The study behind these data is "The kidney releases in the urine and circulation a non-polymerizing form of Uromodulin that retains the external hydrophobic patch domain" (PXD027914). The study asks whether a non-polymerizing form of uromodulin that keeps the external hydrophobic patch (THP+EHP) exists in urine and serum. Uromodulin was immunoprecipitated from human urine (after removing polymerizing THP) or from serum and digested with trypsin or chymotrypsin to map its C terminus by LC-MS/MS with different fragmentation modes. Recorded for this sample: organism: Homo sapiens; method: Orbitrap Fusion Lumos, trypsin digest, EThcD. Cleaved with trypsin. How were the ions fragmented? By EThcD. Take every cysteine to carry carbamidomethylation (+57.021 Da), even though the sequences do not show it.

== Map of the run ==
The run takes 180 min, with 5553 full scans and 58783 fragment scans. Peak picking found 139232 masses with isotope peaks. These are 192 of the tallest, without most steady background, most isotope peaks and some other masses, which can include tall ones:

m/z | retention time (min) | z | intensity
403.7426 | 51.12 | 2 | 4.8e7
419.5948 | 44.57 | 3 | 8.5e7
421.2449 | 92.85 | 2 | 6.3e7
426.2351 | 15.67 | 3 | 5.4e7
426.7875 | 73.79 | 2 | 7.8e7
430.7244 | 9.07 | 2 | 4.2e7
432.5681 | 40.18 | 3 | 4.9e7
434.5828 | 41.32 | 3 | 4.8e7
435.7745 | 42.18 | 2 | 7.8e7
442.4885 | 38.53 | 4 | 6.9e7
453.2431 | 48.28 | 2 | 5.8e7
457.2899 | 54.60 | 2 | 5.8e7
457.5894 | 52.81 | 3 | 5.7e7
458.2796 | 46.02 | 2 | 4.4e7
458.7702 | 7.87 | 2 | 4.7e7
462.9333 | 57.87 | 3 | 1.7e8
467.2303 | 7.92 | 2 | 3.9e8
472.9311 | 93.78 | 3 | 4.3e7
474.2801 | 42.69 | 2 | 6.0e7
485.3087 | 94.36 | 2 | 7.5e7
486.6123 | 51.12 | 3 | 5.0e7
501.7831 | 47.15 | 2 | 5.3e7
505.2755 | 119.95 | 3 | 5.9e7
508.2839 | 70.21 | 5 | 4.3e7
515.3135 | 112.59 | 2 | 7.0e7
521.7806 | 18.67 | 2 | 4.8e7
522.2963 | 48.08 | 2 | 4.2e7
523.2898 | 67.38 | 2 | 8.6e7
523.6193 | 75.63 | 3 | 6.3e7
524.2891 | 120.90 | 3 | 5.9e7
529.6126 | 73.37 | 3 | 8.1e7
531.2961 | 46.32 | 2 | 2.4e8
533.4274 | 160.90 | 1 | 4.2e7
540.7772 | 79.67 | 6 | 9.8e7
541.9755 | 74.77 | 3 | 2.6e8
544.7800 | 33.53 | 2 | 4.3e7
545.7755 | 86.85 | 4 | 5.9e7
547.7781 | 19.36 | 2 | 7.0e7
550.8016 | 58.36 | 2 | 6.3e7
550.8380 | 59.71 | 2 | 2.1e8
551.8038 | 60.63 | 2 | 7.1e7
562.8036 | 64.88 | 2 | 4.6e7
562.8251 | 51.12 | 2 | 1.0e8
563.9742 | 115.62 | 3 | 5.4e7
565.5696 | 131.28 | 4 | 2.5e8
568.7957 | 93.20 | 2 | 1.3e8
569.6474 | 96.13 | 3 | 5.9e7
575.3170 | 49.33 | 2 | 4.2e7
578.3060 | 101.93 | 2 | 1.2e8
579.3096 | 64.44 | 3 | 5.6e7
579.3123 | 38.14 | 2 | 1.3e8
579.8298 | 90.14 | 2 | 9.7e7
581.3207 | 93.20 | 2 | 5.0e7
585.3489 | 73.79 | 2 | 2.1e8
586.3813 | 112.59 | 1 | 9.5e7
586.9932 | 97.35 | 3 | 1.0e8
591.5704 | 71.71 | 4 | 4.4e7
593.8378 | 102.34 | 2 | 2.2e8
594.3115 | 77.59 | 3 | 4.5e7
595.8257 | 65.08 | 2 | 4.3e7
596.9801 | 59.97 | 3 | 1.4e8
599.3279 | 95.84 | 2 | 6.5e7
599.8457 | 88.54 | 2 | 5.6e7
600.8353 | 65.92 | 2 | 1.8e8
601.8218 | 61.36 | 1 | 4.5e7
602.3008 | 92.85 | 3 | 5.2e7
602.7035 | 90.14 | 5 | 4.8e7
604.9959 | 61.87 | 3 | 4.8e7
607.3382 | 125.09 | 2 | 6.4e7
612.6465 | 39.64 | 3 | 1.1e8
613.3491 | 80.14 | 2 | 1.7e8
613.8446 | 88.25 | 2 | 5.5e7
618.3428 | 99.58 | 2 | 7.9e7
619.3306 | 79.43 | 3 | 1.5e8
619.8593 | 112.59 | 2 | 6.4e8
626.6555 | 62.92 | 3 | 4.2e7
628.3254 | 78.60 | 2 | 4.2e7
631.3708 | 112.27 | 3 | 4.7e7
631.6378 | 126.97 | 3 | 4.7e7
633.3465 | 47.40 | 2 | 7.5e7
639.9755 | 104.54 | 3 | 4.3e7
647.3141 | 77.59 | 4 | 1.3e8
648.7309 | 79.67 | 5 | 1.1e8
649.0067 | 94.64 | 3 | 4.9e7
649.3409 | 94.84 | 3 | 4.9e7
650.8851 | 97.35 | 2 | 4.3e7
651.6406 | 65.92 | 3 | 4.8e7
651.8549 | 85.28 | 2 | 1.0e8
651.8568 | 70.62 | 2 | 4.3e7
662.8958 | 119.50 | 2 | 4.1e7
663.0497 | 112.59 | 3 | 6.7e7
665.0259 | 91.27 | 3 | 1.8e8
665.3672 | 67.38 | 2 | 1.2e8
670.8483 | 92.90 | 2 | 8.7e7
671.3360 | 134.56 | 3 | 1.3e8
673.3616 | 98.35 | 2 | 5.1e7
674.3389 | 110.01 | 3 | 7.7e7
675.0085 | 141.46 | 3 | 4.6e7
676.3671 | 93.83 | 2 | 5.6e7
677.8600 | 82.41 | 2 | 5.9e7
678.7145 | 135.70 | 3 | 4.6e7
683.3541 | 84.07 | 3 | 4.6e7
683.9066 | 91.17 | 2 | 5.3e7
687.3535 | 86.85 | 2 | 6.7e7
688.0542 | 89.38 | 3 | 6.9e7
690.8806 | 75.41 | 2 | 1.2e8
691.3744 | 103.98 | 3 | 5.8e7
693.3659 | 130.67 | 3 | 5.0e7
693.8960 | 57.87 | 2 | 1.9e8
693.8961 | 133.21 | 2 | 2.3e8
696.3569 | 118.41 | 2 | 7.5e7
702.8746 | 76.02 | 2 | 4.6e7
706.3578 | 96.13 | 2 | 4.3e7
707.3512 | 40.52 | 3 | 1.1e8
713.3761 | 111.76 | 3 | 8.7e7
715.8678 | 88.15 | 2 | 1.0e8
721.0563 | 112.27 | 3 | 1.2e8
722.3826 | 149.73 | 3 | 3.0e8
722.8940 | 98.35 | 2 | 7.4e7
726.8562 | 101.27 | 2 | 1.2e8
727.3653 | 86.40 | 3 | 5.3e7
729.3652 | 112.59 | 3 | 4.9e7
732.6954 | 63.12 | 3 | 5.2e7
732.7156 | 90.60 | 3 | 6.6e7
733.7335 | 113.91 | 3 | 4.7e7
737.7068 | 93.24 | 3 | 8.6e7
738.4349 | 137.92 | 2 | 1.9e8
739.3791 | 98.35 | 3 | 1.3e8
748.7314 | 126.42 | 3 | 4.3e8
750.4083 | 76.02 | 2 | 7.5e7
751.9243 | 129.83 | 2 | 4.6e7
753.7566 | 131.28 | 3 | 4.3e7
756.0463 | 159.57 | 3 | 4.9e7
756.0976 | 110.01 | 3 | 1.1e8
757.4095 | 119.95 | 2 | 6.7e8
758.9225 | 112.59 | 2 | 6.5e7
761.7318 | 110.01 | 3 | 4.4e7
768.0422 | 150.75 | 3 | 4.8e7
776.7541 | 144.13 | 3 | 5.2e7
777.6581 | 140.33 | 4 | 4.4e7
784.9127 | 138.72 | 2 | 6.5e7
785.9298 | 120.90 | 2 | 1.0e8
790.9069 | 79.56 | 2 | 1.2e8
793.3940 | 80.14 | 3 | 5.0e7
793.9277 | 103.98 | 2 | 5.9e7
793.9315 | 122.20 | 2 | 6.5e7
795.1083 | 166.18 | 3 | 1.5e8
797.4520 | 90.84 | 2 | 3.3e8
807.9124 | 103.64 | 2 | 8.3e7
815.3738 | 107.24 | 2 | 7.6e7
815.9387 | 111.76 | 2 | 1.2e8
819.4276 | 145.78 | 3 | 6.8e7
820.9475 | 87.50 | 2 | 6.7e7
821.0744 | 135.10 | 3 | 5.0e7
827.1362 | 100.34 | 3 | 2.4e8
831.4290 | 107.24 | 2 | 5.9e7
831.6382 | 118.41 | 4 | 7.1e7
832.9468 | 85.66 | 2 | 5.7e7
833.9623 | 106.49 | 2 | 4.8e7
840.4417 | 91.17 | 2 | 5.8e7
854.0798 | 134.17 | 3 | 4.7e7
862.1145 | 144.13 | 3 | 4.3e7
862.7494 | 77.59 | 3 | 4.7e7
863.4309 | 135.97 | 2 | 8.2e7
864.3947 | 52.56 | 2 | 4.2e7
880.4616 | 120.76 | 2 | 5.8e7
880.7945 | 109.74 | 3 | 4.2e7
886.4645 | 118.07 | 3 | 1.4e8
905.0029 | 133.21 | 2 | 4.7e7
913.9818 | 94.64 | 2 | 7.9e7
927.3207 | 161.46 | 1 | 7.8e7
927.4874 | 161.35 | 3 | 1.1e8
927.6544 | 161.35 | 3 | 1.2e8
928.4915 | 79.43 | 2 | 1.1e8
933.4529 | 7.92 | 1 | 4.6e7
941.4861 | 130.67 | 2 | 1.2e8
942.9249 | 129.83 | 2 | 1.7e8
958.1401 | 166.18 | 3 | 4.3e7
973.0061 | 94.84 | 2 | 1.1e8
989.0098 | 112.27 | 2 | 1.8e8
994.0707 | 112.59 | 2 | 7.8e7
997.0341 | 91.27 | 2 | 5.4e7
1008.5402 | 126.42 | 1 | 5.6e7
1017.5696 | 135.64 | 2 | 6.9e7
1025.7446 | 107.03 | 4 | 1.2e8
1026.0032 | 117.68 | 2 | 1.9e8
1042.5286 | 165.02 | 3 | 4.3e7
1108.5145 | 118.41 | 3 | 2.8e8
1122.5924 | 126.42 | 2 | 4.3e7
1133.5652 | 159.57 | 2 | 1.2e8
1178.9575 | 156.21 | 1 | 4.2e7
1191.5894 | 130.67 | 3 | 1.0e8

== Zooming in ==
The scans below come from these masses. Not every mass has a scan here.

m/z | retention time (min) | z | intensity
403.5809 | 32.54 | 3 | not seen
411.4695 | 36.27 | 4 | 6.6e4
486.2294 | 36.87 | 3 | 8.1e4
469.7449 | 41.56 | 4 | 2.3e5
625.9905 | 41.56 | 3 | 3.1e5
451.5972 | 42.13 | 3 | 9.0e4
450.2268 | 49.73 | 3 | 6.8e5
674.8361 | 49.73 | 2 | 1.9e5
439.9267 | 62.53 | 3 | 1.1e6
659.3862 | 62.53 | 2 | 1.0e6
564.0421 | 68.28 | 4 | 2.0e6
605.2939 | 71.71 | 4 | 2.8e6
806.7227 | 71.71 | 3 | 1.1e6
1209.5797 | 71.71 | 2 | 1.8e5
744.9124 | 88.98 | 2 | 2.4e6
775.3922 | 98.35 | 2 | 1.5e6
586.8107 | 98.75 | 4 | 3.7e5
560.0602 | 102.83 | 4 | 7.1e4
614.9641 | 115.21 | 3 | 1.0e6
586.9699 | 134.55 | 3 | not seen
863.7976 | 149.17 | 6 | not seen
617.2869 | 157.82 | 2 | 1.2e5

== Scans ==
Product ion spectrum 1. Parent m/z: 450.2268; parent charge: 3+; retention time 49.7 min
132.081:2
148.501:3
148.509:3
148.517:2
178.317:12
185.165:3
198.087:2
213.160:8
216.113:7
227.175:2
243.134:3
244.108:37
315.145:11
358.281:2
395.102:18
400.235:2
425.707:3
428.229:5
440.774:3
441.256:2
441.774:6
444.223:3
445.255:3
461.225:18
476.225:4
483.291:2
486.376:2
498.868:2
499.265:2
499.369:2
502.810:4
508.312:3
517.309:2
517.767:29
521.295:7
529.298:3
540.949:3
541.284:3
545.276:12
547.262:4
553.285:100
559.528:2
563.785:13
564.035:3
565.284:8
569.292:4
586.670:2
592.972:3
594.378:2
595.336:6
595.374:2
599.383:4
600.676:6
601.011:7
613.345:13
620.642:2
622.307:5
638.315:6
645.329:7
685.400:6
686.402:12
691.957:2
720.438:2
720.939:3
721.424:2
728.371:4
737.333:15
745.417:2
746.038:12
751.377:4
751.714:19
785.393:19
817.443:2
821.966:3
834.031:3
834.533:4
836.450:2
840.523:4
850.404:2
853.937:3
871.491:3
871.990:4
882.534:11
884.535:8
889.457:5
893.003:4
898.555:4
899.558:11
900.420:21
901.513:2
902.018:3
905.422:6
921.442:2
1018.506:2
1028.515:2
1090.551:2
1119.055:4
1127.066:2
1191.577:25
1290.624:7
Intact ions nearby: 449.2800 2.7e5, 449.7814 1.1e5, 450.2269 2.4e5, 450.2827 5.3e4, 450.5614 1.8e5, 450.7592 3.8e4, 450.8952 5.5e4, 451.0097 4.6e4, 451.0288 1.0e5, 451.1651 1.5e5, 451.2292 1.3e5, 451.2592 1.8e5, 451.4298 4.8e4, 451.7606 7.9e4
Suggested sequence: GWAIAPDGDKYR
Confidence: 99%
Close rivals: none in contention
Peak assignments:
a2 216.113
b2 244.108
b3 315.145
a4 400.235
y7^2+ 425.707
b4 428.229
precursor-H2O^3+ 444.223
c4 445.255
y8^2+ 461.225
b5 499.265
y9^2+ 517.767
z10^2+ 545.276
y10^2+ 553.285
z4 565.284
c6 613.345
z5 622.307
c7 728.371
z6 737.333
c8 785.393
y7 850.404
c9 900.420
z8 905.422
y8 921.442
z9 1018.506
c10 1028.515
z10+H 1090.551
c11 1191.577

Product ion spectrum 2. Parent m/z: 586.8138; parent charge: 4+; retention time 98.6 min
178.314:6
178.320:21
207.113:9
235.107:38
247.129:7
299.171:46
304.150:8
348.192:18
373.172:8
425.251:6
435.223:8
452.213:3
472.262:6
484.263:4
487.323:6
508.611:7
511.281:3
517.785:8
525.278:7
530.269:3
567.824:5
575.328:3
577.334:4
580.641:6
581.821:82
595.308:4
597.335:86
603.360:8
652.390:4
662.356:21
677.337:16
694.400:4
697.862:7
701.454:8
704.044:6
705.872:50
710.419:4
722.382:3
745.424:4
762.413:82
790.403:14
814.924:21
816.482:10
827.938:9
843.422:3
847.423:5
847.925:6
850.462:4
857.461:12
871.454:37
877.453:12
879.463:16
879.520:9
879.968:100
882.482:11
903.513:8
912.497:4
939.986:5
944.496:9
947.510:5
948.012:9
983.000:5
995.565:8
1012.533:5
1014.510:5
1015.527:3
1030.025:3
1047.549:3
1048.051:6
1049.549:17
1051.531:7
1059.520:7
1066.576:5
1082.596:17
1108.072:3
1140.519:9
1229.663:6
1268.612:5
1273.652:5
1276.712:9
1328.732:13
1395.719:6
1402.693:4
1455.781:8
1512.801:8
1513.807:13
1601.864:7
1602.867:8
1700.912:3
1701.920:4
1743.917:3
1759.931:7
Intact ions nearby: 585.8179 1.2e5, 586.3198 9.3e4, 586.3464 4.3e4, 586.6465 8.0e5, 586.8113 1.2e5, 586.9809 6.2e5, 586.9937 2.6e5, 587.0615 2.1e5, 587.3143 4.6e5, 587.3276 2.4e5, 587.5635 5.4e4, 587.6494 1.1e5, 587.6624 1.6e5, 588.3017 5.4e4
Suggested sequence: YAAEAYPELDKLPTNALSHLK
Confidence: 90%
Close rivals: none in contention
Peak assignments:
a2 207.113
b2 235.107
c4 452.213
z11^2+ 603.360
z6 652.390
y19^3+ 704.044
z20^3+ 722.382
c14^2+ 790.403
c15^2+ 847.423
c15^2+ 13C 847.925
z17^2+ 947.510
z17^2+ 13C 948.012
c18^2+ 983.000
z19^2+ 1047.549
z19^2+ 13C 1048.051
c19^2+ 1051.531
c20^2+ 1108.072
c10 1140.519
c11 1268.612

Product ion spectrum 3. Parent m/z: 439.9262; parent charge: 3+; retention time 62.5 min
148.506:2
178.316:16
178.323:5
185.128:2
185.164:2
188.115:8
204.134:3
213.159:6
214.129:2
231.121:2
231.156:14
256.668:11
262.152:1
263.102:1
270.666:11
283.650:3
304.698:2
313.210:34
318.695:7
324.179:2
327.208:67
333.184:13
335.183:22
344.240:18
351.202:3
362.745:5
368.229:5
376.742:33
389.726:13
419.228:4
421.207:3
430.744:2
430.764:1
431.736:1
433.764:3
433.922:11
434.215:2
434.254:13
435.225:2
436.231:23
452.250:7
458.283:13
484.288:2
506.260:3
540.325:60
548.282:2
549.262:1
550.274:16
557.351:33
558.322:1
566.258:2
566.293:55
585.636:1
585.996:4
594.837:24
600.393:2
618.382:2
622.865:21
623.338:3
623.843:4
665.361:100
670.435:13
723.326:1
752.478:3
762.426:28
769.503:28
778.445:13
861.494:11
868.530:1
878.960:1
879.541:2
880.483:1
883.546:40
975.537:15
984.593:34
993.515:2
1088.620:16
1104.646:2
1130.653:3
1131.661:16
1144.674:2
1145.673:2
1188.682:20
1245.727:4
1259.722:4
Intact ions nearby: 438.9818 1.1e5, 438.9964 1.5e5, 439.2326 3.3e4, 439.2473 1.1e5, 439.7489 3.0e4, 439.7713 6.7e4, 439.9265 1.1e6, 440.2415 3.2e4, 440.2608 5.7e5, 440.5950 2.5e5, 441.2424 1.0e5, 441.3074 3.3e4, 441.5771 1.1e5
Suggested sequence: GRLNVLVNTFGK
Confidence: 99%
Close rivals: none in contention
Peak assignments:
int. VL-CO 185.164
z2 188.115
y2 204.134
int. VL 213.159
b2 214.129
c2 231.156
b5-NH3^2+ 262.152
b5^2+ 270.666
y5^2+ 283.650
b6-NH3^2+ 318.695
y6-H2O^2+ 324.179
y6^2+ 333.184
z3 335.183
c3 344.240
y3 351.202
b7-NH3^2+ 368.229
b7^2+ 376.742
y7^2+ 389.726
y8-NH3^2+ 430.744
b8^2+ 433.764
precursor-H2O^3+ 433.922
precursor-NH3^3+ 434.254
y4-NH3 435.225
z4 436.231
y4 452.250
c4 458.283
b9^2+ 484.288
b5 540.325
y5-H2O 548.282
y5-NH3 549.262
z5 550.274
c5 557.351
y5 566.293
z11^2+ 622.865
y6 665.361
c6 670.435
b7 752.478
z7 762.426
c7 769.503
y7 778.445
z8 861.494
c8 883.546
z9 975.537
c9 984.593
z10 1088.620
y10 1104.646
c10-H 1130.653
c10 1131.661
c11 1188.682
z11+H 1245.727

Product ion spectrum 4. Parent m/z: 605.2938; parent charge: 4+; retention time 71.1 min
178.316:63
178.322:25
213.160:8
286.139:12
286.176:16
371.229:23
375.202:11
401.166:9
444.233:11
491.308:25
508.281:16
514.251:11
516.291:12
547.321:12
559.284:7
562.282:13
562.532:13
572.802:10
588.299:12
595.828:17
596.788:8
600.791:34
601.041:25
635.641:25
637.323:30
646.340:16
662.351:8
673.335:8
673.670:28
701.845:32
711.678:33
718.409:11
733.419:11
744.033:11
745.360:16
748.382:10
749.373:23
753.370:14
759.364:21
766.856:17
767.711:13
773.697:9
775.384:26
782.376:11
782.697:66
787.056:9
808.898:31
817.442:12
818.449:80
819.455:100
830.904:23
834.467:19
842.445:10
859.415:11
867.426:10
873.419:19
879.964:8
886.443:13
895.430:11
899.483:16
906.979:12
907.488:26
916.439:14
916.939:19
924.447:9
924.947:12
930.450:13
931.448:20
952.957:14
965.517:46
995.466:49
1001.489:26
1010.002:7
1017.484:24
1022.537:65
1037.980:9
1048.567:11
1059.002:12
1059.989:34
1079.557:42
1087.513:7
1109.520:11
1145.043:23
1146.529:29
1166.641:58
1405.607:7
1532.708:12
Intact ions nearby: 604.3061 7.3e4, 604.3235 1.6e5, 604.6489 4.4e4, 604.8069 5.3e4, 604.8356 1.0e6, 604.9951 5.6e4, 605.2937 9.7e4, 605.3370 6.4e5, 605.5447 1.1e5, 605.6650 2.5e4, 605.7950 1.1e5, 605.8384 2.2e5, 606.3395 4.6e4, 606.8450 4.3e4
Suggested sequence: GDLDLGNLDSEEEKKEAEEVAK
Confidence: 99%
Close rivals: none in contention
Peak assignments:
b3 286.139
b4 401.166
z8^2+ 444.233
z9^2+ 508.281
b5 514.251
y9^2+ 516.291
z5 559.284
y20^4+ 562.282
y20^4+ 13C 562.532
z10^2+ 572.802
c6 588.299
precursor-H2O^4+ 600.791
precursor-NH3^4+ 601.041
y17^3+ 635.641
z11^2+ 637.323
y6 646.340
y18^3+ 673.335
z12^2+ 701.845
y19^3+ 711.678
z20^3+ 744.033
z13^2+ 745.360
y20^3+ 749.373
y13^2+ 753.370
z7 759.364
c14^2+ 766.856
y7 775.384
z21^3+ 782.376
c15^2+ 830.904
z15^2+ 859.415
y15^2+ 867.426
c16^2+ 895.430
z16^2+ 916.439
z16^2+ 13C 916.939
y16^2+ 924.447
y16^2+ 13C 924.947
c9 930.450
y17^2+ 952.957
c18^2+ 995.466
z18^2+ 1001.489
c10 1017.484
z19^2+ 1059.002
c19^2+ 1059.989
c20^2+ 1109.520
c21^2+ 1145.043
c11 1146.529
c14 1532.708
Likely also present: LGGFTSVSIATR, charge 2, m/z 604.84; its peaks: b4 375.202, y5 547.321, b7 662.351, y7 733.419, y8 834.467

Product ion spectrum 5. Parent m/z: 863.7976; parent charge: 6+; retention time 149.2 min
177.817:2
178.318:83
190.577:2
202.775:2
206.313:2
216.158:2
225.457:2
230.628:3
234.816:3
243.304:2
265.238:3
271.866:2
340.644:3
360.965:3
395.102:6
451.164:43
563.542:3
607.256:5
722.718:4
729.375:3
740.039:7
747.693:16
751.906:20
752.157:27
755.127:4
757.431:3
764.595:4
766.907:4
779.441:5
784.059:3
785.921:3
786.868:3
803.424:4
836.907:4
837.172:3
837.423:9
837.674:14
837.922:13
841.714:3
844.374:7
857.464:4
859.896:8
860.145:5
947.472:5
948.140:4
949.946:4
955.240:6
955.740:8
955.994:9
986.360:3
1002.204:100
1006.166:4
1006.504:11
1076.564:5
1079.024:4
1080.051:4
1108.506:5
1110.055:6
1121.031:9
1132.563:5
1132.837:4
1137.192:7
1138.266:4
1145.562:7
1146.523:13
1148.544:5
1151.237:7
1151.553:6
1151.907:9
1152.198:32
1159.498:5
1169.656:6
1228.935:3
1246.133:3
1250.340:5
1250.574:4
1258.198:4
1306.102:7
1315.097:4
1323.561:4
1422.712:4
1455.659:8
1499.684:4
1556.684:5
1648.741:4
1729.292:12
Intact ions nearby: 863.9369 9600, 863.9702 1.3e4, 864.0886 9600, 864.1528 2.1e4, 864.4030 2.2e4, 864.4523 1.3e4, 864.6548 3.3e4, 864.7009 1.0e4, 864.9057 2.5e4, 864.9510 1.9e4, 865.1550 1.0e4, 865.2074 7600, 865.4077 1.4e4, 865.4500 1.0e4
Suggested sequence: none found

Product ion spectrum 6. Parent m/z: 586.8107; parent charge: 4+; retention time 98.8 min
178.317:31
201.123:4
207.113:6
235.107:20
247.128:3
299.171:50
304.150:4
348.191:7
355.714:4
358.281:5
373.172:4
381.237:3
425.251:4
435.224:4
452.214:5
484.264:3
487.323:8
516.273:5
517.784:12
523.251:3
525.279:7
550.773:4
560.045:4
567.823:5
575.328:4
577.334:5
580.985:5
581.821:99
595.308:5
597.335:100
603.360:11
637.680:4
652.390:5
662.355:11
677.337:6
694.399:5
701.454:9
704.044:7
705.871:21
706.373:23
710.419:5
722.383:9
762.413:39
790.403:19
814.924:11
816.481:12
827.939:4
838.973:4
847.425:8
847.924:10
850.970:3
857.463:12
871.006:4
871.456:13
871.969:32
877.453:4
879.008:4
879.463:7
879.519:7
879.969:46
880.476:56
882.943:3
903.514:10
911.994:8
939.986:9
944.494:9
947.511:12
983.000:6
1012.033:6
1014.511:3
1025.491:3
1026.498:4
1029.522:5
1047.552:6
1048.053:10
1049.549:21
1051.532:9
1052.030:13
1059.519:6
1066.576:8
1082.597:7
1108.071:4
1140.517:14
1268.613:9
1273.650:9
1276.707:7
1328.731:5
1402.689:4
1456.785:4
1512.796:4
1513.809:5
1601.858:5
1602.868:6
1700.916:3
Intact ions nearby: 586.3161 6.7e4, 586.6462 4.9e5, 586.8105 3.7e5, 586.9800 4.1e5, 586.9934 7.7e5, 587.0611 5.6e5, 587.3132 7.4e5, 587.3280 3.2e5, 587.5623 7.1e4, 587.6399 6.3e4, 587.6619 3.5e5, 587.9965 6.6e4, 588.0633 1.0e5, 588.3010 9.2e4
The same precursor as scan 2 and at about the same time. The peaks in common include that scan's c19^2+, c20^2+, y19^3+, z6, z11^2+, z17^2+, z19^2+ and z20^3+.
Suggested sequence: YAAEAYPELDKLPTNALSHLK
Confidence: 99%
Close rivals: none in contention
Peak assignments:
a2 207.113
b2 235.107
z3 381.237
c4 452.214
c5 523.251
z11^2+ 603.360
z6 652.390
y19^3+ 704.044
z20^3+ 722.383
c14^2+ 790.403
c15^2+ 847.425
c15^2+ 13C 847.924
c16^2+ 882.943
z16^2+ 911.994
z17^2+ 947.511
c18^2+ 983.000
z18^2+ 1012.033
c9 1025.491
c9 13C 1026.498
z19^2+ 1047.552
z19^2+ 13C 1048.053
c19^2+ 1051.532
c19^2+ 13C 1052.030
c20^2+ 1108.071
c10 1140.517
c11 1268.613

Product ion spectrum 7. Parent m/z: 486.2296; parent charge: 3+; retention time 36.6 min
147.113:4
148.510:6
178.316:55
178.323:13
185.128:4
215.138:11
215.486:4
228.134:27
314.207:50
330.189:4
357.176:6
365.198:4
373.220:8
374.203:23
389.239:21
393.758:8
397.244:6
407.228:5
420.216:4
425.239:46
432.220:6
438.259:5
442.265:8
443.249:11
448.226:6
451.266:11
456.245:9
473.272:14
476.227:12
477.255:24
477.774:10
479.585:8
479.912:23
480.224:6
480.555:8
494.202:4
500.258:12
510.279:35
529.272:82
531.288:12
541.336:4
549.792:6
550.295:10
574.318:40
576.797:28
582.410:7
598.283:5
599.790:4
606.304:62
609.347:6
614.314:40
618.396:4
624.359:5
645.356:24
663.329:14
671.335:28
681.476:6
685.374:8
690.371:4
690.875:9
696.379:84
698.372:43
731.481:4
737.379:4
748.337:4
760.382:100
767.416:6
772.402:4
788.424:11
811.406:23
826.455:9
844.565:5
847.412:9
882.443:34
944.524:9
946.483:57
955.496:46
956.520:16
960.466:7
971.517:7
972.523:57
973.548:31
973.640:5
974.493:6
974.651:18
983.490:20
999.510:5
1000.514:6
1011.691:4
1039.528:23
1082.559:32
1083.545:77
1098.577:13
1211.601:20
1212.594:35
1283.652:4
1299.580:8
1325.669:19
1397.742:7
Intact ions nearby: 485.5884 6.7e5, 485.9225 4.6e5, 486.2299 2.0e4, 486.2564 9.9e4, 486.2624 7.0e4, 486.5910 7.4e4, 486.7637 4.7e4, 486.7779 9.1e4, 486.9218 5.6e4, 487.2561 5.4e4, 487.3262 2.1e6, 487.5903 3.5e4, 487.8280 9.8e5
Suggested sequence: none found
Several fragments fit a peptide of similar m/z: INEVTADSVHEIK, charge 3, m/z 485.59; its peaks: y1 147.113, b2 228.134, b3 357.176, y3 389.239, b4 456.245, y9 999.510, y10 1098.577

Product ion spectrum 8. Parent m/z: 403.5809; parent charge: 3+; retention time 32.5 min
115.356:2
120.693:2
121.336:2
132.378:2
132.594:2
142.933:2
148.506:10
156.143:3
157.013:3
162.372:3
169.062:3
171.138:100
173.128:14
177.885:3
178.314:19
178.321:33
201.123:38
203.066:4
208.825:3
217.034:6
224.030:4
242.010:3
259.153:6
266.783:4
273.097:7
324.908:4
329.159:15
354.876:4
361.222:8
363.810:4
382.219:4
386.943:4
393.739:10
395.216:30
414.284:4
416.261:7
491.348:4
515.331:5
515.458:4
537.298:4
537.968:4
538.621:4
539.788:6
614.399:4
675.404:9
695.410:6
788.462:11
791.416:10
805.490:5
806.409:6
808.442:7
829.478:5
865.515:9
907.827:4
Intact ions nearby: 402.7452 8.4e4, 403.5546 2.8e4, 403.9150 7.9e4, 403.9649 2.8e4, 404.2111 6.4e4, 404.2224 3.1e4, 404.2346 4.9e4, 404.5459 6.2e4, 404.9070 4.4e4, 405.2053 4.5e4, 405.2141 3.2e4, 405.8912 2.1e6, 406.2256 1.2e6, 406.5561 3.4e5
Suggested sequence: RVWHVVATLK
Confidence: 90%
Close rivals: none in contention
Peak assignments:
z4 416.261
z5 515.331
z6 614.399
c5 695.410
c7 865.515

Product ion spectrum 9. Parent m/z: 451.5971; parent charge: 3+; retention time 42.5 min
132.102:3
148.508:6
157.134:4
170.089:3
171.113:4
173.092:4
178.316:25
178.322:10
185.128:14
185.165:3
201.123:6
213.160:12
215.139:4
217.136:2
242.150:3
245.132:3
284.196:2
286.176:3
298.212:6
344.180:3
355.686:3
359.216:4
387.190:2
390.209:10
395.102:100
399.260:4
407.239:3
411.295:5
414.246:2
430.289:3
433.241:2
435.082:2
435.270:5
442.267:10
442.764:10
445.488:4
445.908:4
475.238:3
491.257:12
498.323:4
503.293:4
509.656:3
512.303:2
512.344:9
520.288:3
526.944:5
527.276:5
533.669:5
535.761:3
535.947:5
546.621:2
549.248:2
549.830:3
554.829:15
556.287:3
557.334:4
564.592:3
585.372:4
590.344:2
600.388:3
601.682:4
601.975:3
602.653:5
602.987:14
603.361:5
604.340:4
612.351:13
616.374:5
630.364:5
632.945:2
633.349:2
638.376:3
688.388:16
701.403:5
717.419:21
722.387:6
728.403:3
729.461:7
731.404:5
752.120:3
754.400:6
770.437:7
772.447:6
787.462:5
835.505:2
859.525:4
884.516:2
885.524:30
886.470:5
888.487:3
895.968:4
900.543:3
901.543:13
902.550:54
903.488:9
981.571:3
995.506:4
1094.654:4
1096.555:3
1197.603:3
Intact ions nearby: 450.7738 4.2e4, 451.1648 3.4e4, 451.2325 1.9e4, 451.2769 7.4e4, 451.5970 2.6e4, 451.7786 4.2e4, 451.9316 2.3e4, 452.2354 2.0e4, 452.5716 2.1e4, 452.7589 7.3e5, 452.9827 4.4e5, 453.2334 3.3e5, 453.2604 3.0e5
Suggested sequence: MIPLKHPFIEK
Confidence: 85%
Close rivals: none in contention
Peak assignments:
a2 217.136
b2 245.132
z4 520.288
y9^2+ 554.829
c5 600.388
z10^2+ 603.361
c10^2+ 612.351
z6 754.400
c8 981.571
c9 1094.654

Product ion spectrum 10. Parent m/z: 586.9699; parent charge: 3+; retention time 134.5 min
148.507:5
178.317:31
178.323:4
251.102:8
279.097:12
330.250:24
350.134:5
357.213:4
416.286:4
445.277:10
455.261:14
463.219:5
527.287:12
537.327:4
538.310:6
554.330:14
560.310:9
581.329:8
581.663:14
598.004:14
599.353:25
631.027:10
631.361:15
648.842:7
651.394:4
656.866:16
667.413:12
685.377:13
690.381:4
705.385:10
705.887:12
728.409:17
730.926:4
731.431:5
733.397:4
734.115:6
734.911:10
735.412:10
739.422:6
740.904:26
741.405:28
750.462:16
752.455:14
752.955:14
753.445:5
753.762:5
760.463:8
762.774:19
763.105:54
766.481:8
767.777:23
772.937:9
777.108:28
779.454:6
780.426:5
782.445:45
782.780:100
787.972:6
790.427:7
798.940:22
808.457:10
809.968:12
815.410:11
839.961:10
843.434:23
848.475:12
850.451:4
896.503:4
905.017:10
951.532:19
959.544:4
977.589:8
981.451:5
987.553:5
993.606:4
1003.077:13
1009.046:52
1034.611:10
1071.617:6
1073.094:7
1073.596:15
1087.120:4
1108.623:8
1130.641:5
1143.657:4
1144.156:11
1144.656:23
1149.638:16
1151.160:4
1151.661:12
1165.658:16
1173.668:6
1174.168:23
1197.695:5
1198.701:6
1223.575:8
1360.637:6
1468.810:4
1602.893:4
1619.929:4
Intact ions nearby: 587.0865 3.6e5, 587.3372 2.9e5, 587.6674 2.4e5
Suggested sequence: DYAICLPMLEHLGVK
Confidence: 90%
Close rivals: none in contention
Peak assignments:
a2 251.102
b2 279.097
b3 350.134
y4 416.286
b4 463.219
z5 537.327
y10-NH3^2+ 560.310
y11^2+ 648.842
y12^2+ 705.385
y12^2+ 13C 705.887
y13^2+ 740.904
y13^2+ 13C 741.405
z7 779.454
c14^2+ 815.410
c8 981.451
c10 1223.575
c11 1360.637
Likely also present: ALKDWPDLLKDGVQVIVPNPK, charge 4, m/z 587.09; its peaks: y4 455.261, y5 554.330, y6 667.413, y7 766.481, y9 993.606, y11 1165.658

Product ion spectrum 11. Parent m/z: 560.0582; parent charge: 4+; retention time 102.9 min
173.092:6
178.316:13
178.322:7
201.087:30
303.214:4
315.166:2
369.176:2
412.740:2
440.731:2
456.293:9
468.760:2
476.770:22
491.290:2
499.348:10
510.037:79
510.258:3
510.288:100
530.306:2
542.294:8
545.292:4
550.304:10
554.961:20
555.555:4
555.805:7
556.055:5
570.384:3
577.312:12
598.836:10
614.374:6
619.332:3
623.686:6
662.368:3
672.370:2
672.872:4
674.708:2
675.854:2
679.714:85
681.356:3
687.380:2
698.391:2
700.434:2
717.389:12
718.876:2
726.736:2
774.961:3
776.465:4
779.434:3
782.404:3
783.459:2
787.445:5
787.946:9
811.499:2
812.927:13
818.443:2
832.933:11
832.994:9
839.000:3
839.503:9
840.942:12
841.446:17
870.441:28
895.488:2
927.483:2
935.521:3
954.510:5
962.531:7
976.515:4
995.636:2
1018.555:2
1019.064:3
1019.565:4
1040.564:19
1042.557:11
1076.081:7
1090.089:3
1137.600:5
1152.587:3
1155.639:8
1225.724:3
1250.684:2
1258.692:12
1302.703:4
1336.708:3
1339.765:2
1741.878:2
Suggested sequence: AEPAPPTTLFLFGAHGDLVKR
Confidence: 99%
Close rivals: none in contention
Peak assignments:
a2 173.092
b2 201.087
y2 303.214
c3 315.166
b4 369.176
y7^2+ 412.740
z9^2+ 468.760
y9^2+ 476.770
z4 499.348
y19^4+ 510.037
int. PPTTL 510.288
z10^2+ 542.294
y10^2+ 550.304
precursor-H2O^4+ 555.555
precursor-NH3^4+ 555.805
precursor-NH3^4+ 13C 556.055
z11^2+ 598.836
z5 614.374
y17^3+ 623.686
z12^2+ 672.370
z12^2+ 13C 672.872
y19^3+ 679.714
c7 681.356
z20^3+ 717.389
z14^2+ 779.434
c8 782.404
y14^2+ 787.445
y14^2+ 13C 787.946
c16^2+ 812.927
c17^2+ 870.441
c9 895.488
z18^2+ 962.531
c19^2+ 976.515
y19^2+ 1019.064
y19^2+ 13C 1019.565
c20^2+ 1040.564
c10 1042.557
c11 1155.639
c12 1302.703

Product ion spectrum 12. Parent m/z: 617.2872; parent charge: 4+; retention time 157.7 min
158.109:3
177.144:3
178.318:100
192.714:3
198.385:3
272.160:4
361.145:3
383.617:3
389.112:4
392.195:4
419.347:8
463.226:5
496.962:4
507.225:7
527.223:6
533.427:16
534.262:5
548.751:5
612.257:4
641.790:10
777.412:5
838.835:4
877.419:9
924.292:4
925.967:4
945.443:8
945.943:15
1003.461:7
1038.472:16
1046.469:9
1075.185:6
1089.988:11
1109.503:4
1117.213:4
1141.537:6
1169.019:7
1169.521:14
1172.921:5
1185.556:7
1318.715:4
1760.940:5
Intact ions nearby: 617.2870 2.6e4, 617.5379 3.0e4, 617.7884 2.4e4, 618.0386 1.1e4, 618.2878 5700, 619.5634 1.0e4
Suggested sequence: LM[+15.9949]NDFFAAIEWLMHHDSSTGK
Confidence: 90%
Close rivals: none in contention
Peak assignments:
c3 392.195
z5 463.226
c4 507.225
z10^2+ 548.751
z11^2+ 641.790
c15^2+ 945.443
c15^2+ 13C 945.943
z18^2+ 1038.472
c18^2+ 1089.988
c20^2+ 1169.019
c20^2+ 13C 1169.521
c10 1185.556

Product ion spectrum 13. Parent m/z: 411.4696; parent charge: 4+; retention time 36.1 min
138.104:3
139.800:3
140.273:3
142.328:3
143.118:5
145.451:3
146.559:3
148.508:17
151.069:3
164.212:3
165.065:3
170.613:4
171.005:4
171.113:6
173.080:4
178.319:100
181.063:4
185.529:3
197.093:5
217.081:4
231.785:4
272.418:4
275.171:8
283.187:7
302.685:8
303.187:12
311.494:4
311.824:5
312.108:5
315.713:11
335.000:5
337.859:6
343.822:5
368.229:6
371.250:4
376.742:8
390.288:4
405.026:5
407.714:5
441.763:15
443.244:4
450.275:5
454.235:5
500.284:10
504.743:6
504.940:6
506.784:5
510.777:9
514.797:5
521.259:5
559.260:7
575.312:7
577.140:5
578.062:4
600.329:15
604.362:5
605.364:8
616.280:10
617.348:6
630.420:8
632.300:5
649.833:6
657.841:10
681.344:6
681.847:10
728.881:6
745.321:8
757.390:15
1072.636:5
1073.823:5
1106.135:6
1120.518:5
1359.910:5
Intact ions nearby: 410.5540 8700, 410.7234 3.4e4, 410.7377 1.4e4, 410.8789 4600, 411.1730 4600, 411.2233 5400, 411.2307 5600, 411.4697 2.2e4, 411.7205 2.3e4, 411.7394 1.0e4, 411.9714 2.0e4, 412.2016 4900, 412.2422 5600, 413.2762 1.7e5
Suggested sequence: KHALVSVFEGNDAAGK
Confidence: 99%
Close rivals: none in contention
Peak assignments:
y3 275.171
c2 283.187
b9^3+ 337.859
b7^2+ 368.229
c7^2+ 376.742
b8^2+ 441.763
c9^2+ 514.797
z6 559.260
c11^2+ 600.329
z7 616.280
y7 632.300
c12^2+ 657.841
z14^2+ 681.344
z14^2+ 13C 681.847
c14^2+ 728.881
z8 745.321
c15^2+ 757.390

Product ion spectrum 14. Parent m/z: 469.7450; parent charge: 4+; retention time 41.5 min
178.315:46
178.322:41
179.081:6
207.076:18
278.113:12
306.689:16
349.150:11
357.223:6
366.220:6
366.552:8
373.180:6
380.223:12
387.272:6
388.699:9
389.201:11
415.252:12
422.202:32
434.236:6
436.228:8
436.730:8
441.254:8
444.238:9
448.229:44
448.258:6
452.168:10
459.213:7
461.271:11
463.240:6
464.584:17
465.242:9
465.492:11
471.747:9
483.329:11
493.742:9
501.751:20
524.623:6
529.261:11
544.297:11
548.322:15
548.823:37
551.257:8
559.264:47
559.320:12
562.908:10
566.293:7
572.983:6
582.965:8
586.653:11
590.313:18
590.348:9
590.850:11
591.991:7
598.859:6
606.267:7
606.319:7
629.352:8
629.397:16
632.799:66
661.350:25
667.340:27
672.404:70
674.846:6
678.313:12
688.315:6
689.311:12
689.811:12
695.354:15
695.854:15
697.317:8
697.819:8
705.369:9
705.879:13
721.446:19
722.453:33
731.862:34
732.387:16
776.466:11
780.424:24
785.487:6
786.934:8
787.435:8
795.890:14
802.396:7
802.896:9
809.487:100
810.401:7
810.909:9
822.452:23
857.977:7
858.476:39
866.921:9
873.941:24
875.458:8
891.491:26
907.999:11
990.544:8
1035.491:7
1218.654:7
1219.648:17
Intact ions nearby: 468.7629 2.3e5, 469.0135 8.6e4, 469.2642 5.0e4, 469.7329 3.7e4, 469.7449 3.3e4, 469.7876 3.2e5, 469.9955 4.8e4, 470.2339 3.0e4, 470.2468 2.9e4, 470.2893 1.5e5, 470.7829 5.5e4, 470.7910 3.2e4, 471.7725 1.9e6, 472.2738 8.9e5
Suggested sequence: KQLLEFDDVNNEQRK
Confidence: 99%
Close rivals: none in contention
Peak assignments:
b5^2+ 306.689
y9^3+ 373.180
b6^2+ 380.223
c3 387.272
z3 415.252
y10^3+ 422.202
z7^2+ 436.228
z7^2+ 13C 436.730
y7^2+ 444.238
precursor-H2O^4+ 465.242
precursor-NH3^4+ 465.492
b4 483.329
z8^2+ 493.742
y8^2+ 501.751
z4 544.297
z9^2+ 551.257
y9^2+ 559.264
c14^3+ 582.965
c5 629.397
y10^2+ 632.799
c11^2+ 667.340
y11-H2O^2+ 688.315
z11^2+ 689.311
z11^2+ 13C 689.811
y11^2+ 697.317
y11^2+ 13C 697.819
c12^2+ 731.862
c6 776.466
c13^2+ 795.890
z13^2+ 802.396
z13^2+ 13C 802.896
y13^2+ 810.401
y13^2+ 13C 810.909
c14^2+ 873.941
c7 891.491

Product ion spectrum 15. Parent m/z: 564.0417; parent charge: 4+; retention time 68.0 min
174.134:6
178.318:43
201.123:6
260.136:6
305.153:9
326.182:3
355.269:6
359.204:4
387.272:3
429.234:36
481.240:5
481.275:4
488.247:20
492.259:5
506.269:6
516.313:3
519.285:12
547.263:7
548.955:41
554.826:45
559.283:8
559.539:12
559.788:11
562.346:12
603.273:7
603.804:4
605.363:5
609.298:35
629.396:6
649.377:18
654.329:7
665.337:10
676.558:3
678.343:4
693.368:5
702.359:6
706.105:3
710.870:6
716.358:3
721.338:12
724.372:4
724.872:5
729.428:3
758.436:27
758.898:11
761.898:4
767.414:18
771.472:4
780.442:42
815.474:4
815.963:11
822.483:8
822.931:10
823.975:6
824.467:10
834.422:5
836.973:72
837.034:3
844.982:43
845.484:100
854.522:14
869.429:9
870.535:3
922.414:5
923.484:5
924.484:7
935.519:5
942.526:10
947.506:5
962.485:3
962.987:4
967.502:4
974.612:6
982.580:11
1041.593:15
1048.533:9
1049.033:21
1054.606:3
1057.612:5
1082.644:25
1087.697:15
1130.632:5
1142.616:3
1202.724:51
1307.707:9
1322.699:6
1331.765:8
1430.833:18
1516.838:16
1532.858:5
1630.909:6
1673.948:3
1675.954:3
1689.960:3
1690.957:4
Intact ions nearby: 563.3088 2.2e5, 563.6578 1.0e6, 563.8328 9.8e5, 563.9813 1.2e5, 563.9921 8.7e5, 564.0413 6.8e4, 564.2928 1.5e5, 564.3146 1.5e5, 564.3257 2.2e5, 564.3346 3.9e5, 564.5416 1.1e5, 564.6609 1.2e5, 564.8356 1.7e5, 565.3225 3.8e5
Suggested sequence: LAELCQHHSITLLQPSSYR
Confidence: 99%
Close rivals: none in contention
Peak assignments:
y5^2+ 305.153
b13^3+ 506.269
c9^2+ 547.263
b14^3+ 548.955
precursor-H2O^4+ 559.539
precursor-NH3^4+ 559.788
c10^2+ 603.804
y5 609.298
c11^2+ 654.329
z12^2+ 693.368
b12^2+ 702.359
c12^2+ 710.870
z6 721.338
b13^2+ 758.898
z13^2+ 761.898
c13^2+ 767.414
b14^2+ 822.931
z7 834.422
c7 869.429
c16^2+ 923.484
z8 947.506
z16^2+ 962.485
z16^2+ 13C 962.987
c18^2+ 1048.533
c18^2+ 13C 1049.033
Likely also present: QQQILELVR, charge 2, m/z 563.83; its peaks: y3 387.272, y4 516.313, y5 629.396, y7 870.535

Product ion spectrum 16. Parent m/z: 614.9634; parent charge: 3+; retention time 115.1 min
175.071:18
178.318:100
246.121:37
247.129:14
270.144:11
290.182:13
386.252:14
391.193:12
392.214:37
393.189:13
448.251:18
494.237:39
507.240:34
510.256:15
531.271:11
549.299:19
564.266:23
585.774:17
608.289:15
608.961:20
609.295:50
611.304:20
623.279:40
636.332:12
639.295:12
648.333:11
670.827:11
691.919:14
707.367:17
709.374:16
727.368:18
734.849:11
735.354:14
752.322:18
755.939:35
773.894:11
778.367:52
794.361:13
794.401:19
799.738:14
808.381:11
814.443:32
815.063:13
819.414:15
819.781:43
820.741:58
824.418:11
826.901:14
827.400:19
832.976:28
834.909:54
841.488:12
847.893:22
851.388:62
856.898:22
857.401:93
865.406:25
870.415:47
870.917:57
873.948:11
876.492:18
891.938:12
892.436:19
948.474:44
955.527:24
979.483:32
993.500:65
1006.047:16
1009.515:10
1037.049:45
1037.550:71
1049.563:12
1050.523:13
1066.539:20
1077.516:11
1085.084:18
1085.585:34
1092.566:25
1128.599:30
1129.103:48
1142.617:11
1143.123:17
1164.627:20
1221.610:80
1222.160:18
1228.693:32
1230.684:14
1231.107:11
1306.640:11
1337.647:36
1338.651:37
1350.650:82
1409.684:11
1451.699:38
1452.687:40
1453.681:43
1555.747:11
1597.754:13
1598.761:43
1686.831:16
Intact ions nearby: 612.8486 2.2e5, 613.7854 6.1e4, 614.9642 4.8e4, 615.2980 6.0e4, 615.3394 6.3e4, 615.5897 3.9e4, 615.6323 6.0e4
Suggested sequence: SSISDTWGKLEETFDK
Confidence: 99%
Close rivals: none in contention
Peak assignments:
b2 175.071
z2 246.121
z2+H 247.129
b3-H2O 270.144
y3-H2O 391.193
c4 392.214
z3 393.189
z4 494.237
c5 507.240
y4 510.256
c6 608.289
precursor-H2O^3+ 608.961
c11^2+ 611.304
z5 623.279
y5 639.295
y12^2+ 734.849
y12^2+ 13C 735.354
z6 752.322
y13^2+ 778.367
c7 794.361
z14^2+ 826.901
z14^2+ 13C 827.400
y14^2+ 834.909
c8 851.388
c15^2+ 857.401
z7 865.406
z15^2+ 870.415
z15^2+ 13C 870.917
c9 979.483
z8 993.500
y8 1009.515
z9 1050.523
y9 1066.539
c10 1092.566
c11 1221.610
z11 1337.647
z11+H 1338.651
c12 1350.650
c13 1451.699
z12 1452.687
z12+H 1453.681
c14-H 1597.754
c14 1598.761

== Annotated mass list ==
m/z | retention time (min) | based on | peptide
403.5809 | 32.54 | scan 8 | RVWHVVATLK
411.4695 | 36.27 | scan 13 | KHALVSVFEGNDAAGK
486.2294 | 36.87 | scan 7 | unknown
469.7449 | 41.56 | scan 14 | KQLLEFDDVNNEQRK
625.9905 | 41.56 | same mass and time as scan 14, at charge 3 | KQLLEFDDVNNEQRK
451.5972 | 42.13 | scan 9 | MIPLKHPFIEK
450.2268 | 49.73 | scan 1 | GWAIAPDGDKYR
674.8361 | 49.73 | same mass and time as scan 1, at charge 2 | GWAIAPDGDKYR
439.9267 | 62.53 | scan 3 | GRLNVLVNTFGK
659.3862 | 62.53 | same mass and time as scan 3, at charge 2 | GRLNVLVNTFGK
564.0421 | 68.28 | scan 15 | LAELCQHHSITLLQPSSYR
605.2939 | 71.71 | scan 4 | GDLDLGNLDSEEEKKEAEEVAK
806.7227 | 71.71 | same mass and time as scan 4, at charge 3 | GDLDLGNLDSEEEKKEAEEVAK
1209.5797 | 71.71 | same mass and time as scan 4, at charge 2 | GDLDLGNLDSEEEKKEAEEVAK
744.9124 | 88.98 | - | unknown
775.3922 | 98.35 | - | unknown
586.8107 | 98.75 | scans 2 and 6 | YAAEAYPELDKLPTNALSHLK
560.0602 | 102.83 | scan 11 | AEPAPPTTLFLFGAHGDLVKR
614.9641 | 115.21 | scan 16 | SSISDTWGKLEETFDK
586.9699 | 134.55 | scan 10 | DYAICLPMLEHLGVK
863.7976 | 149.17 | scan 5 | unknown
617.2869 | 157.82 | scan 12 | LM[+15.9949]NDFFAAIEWLMHHDSSTGK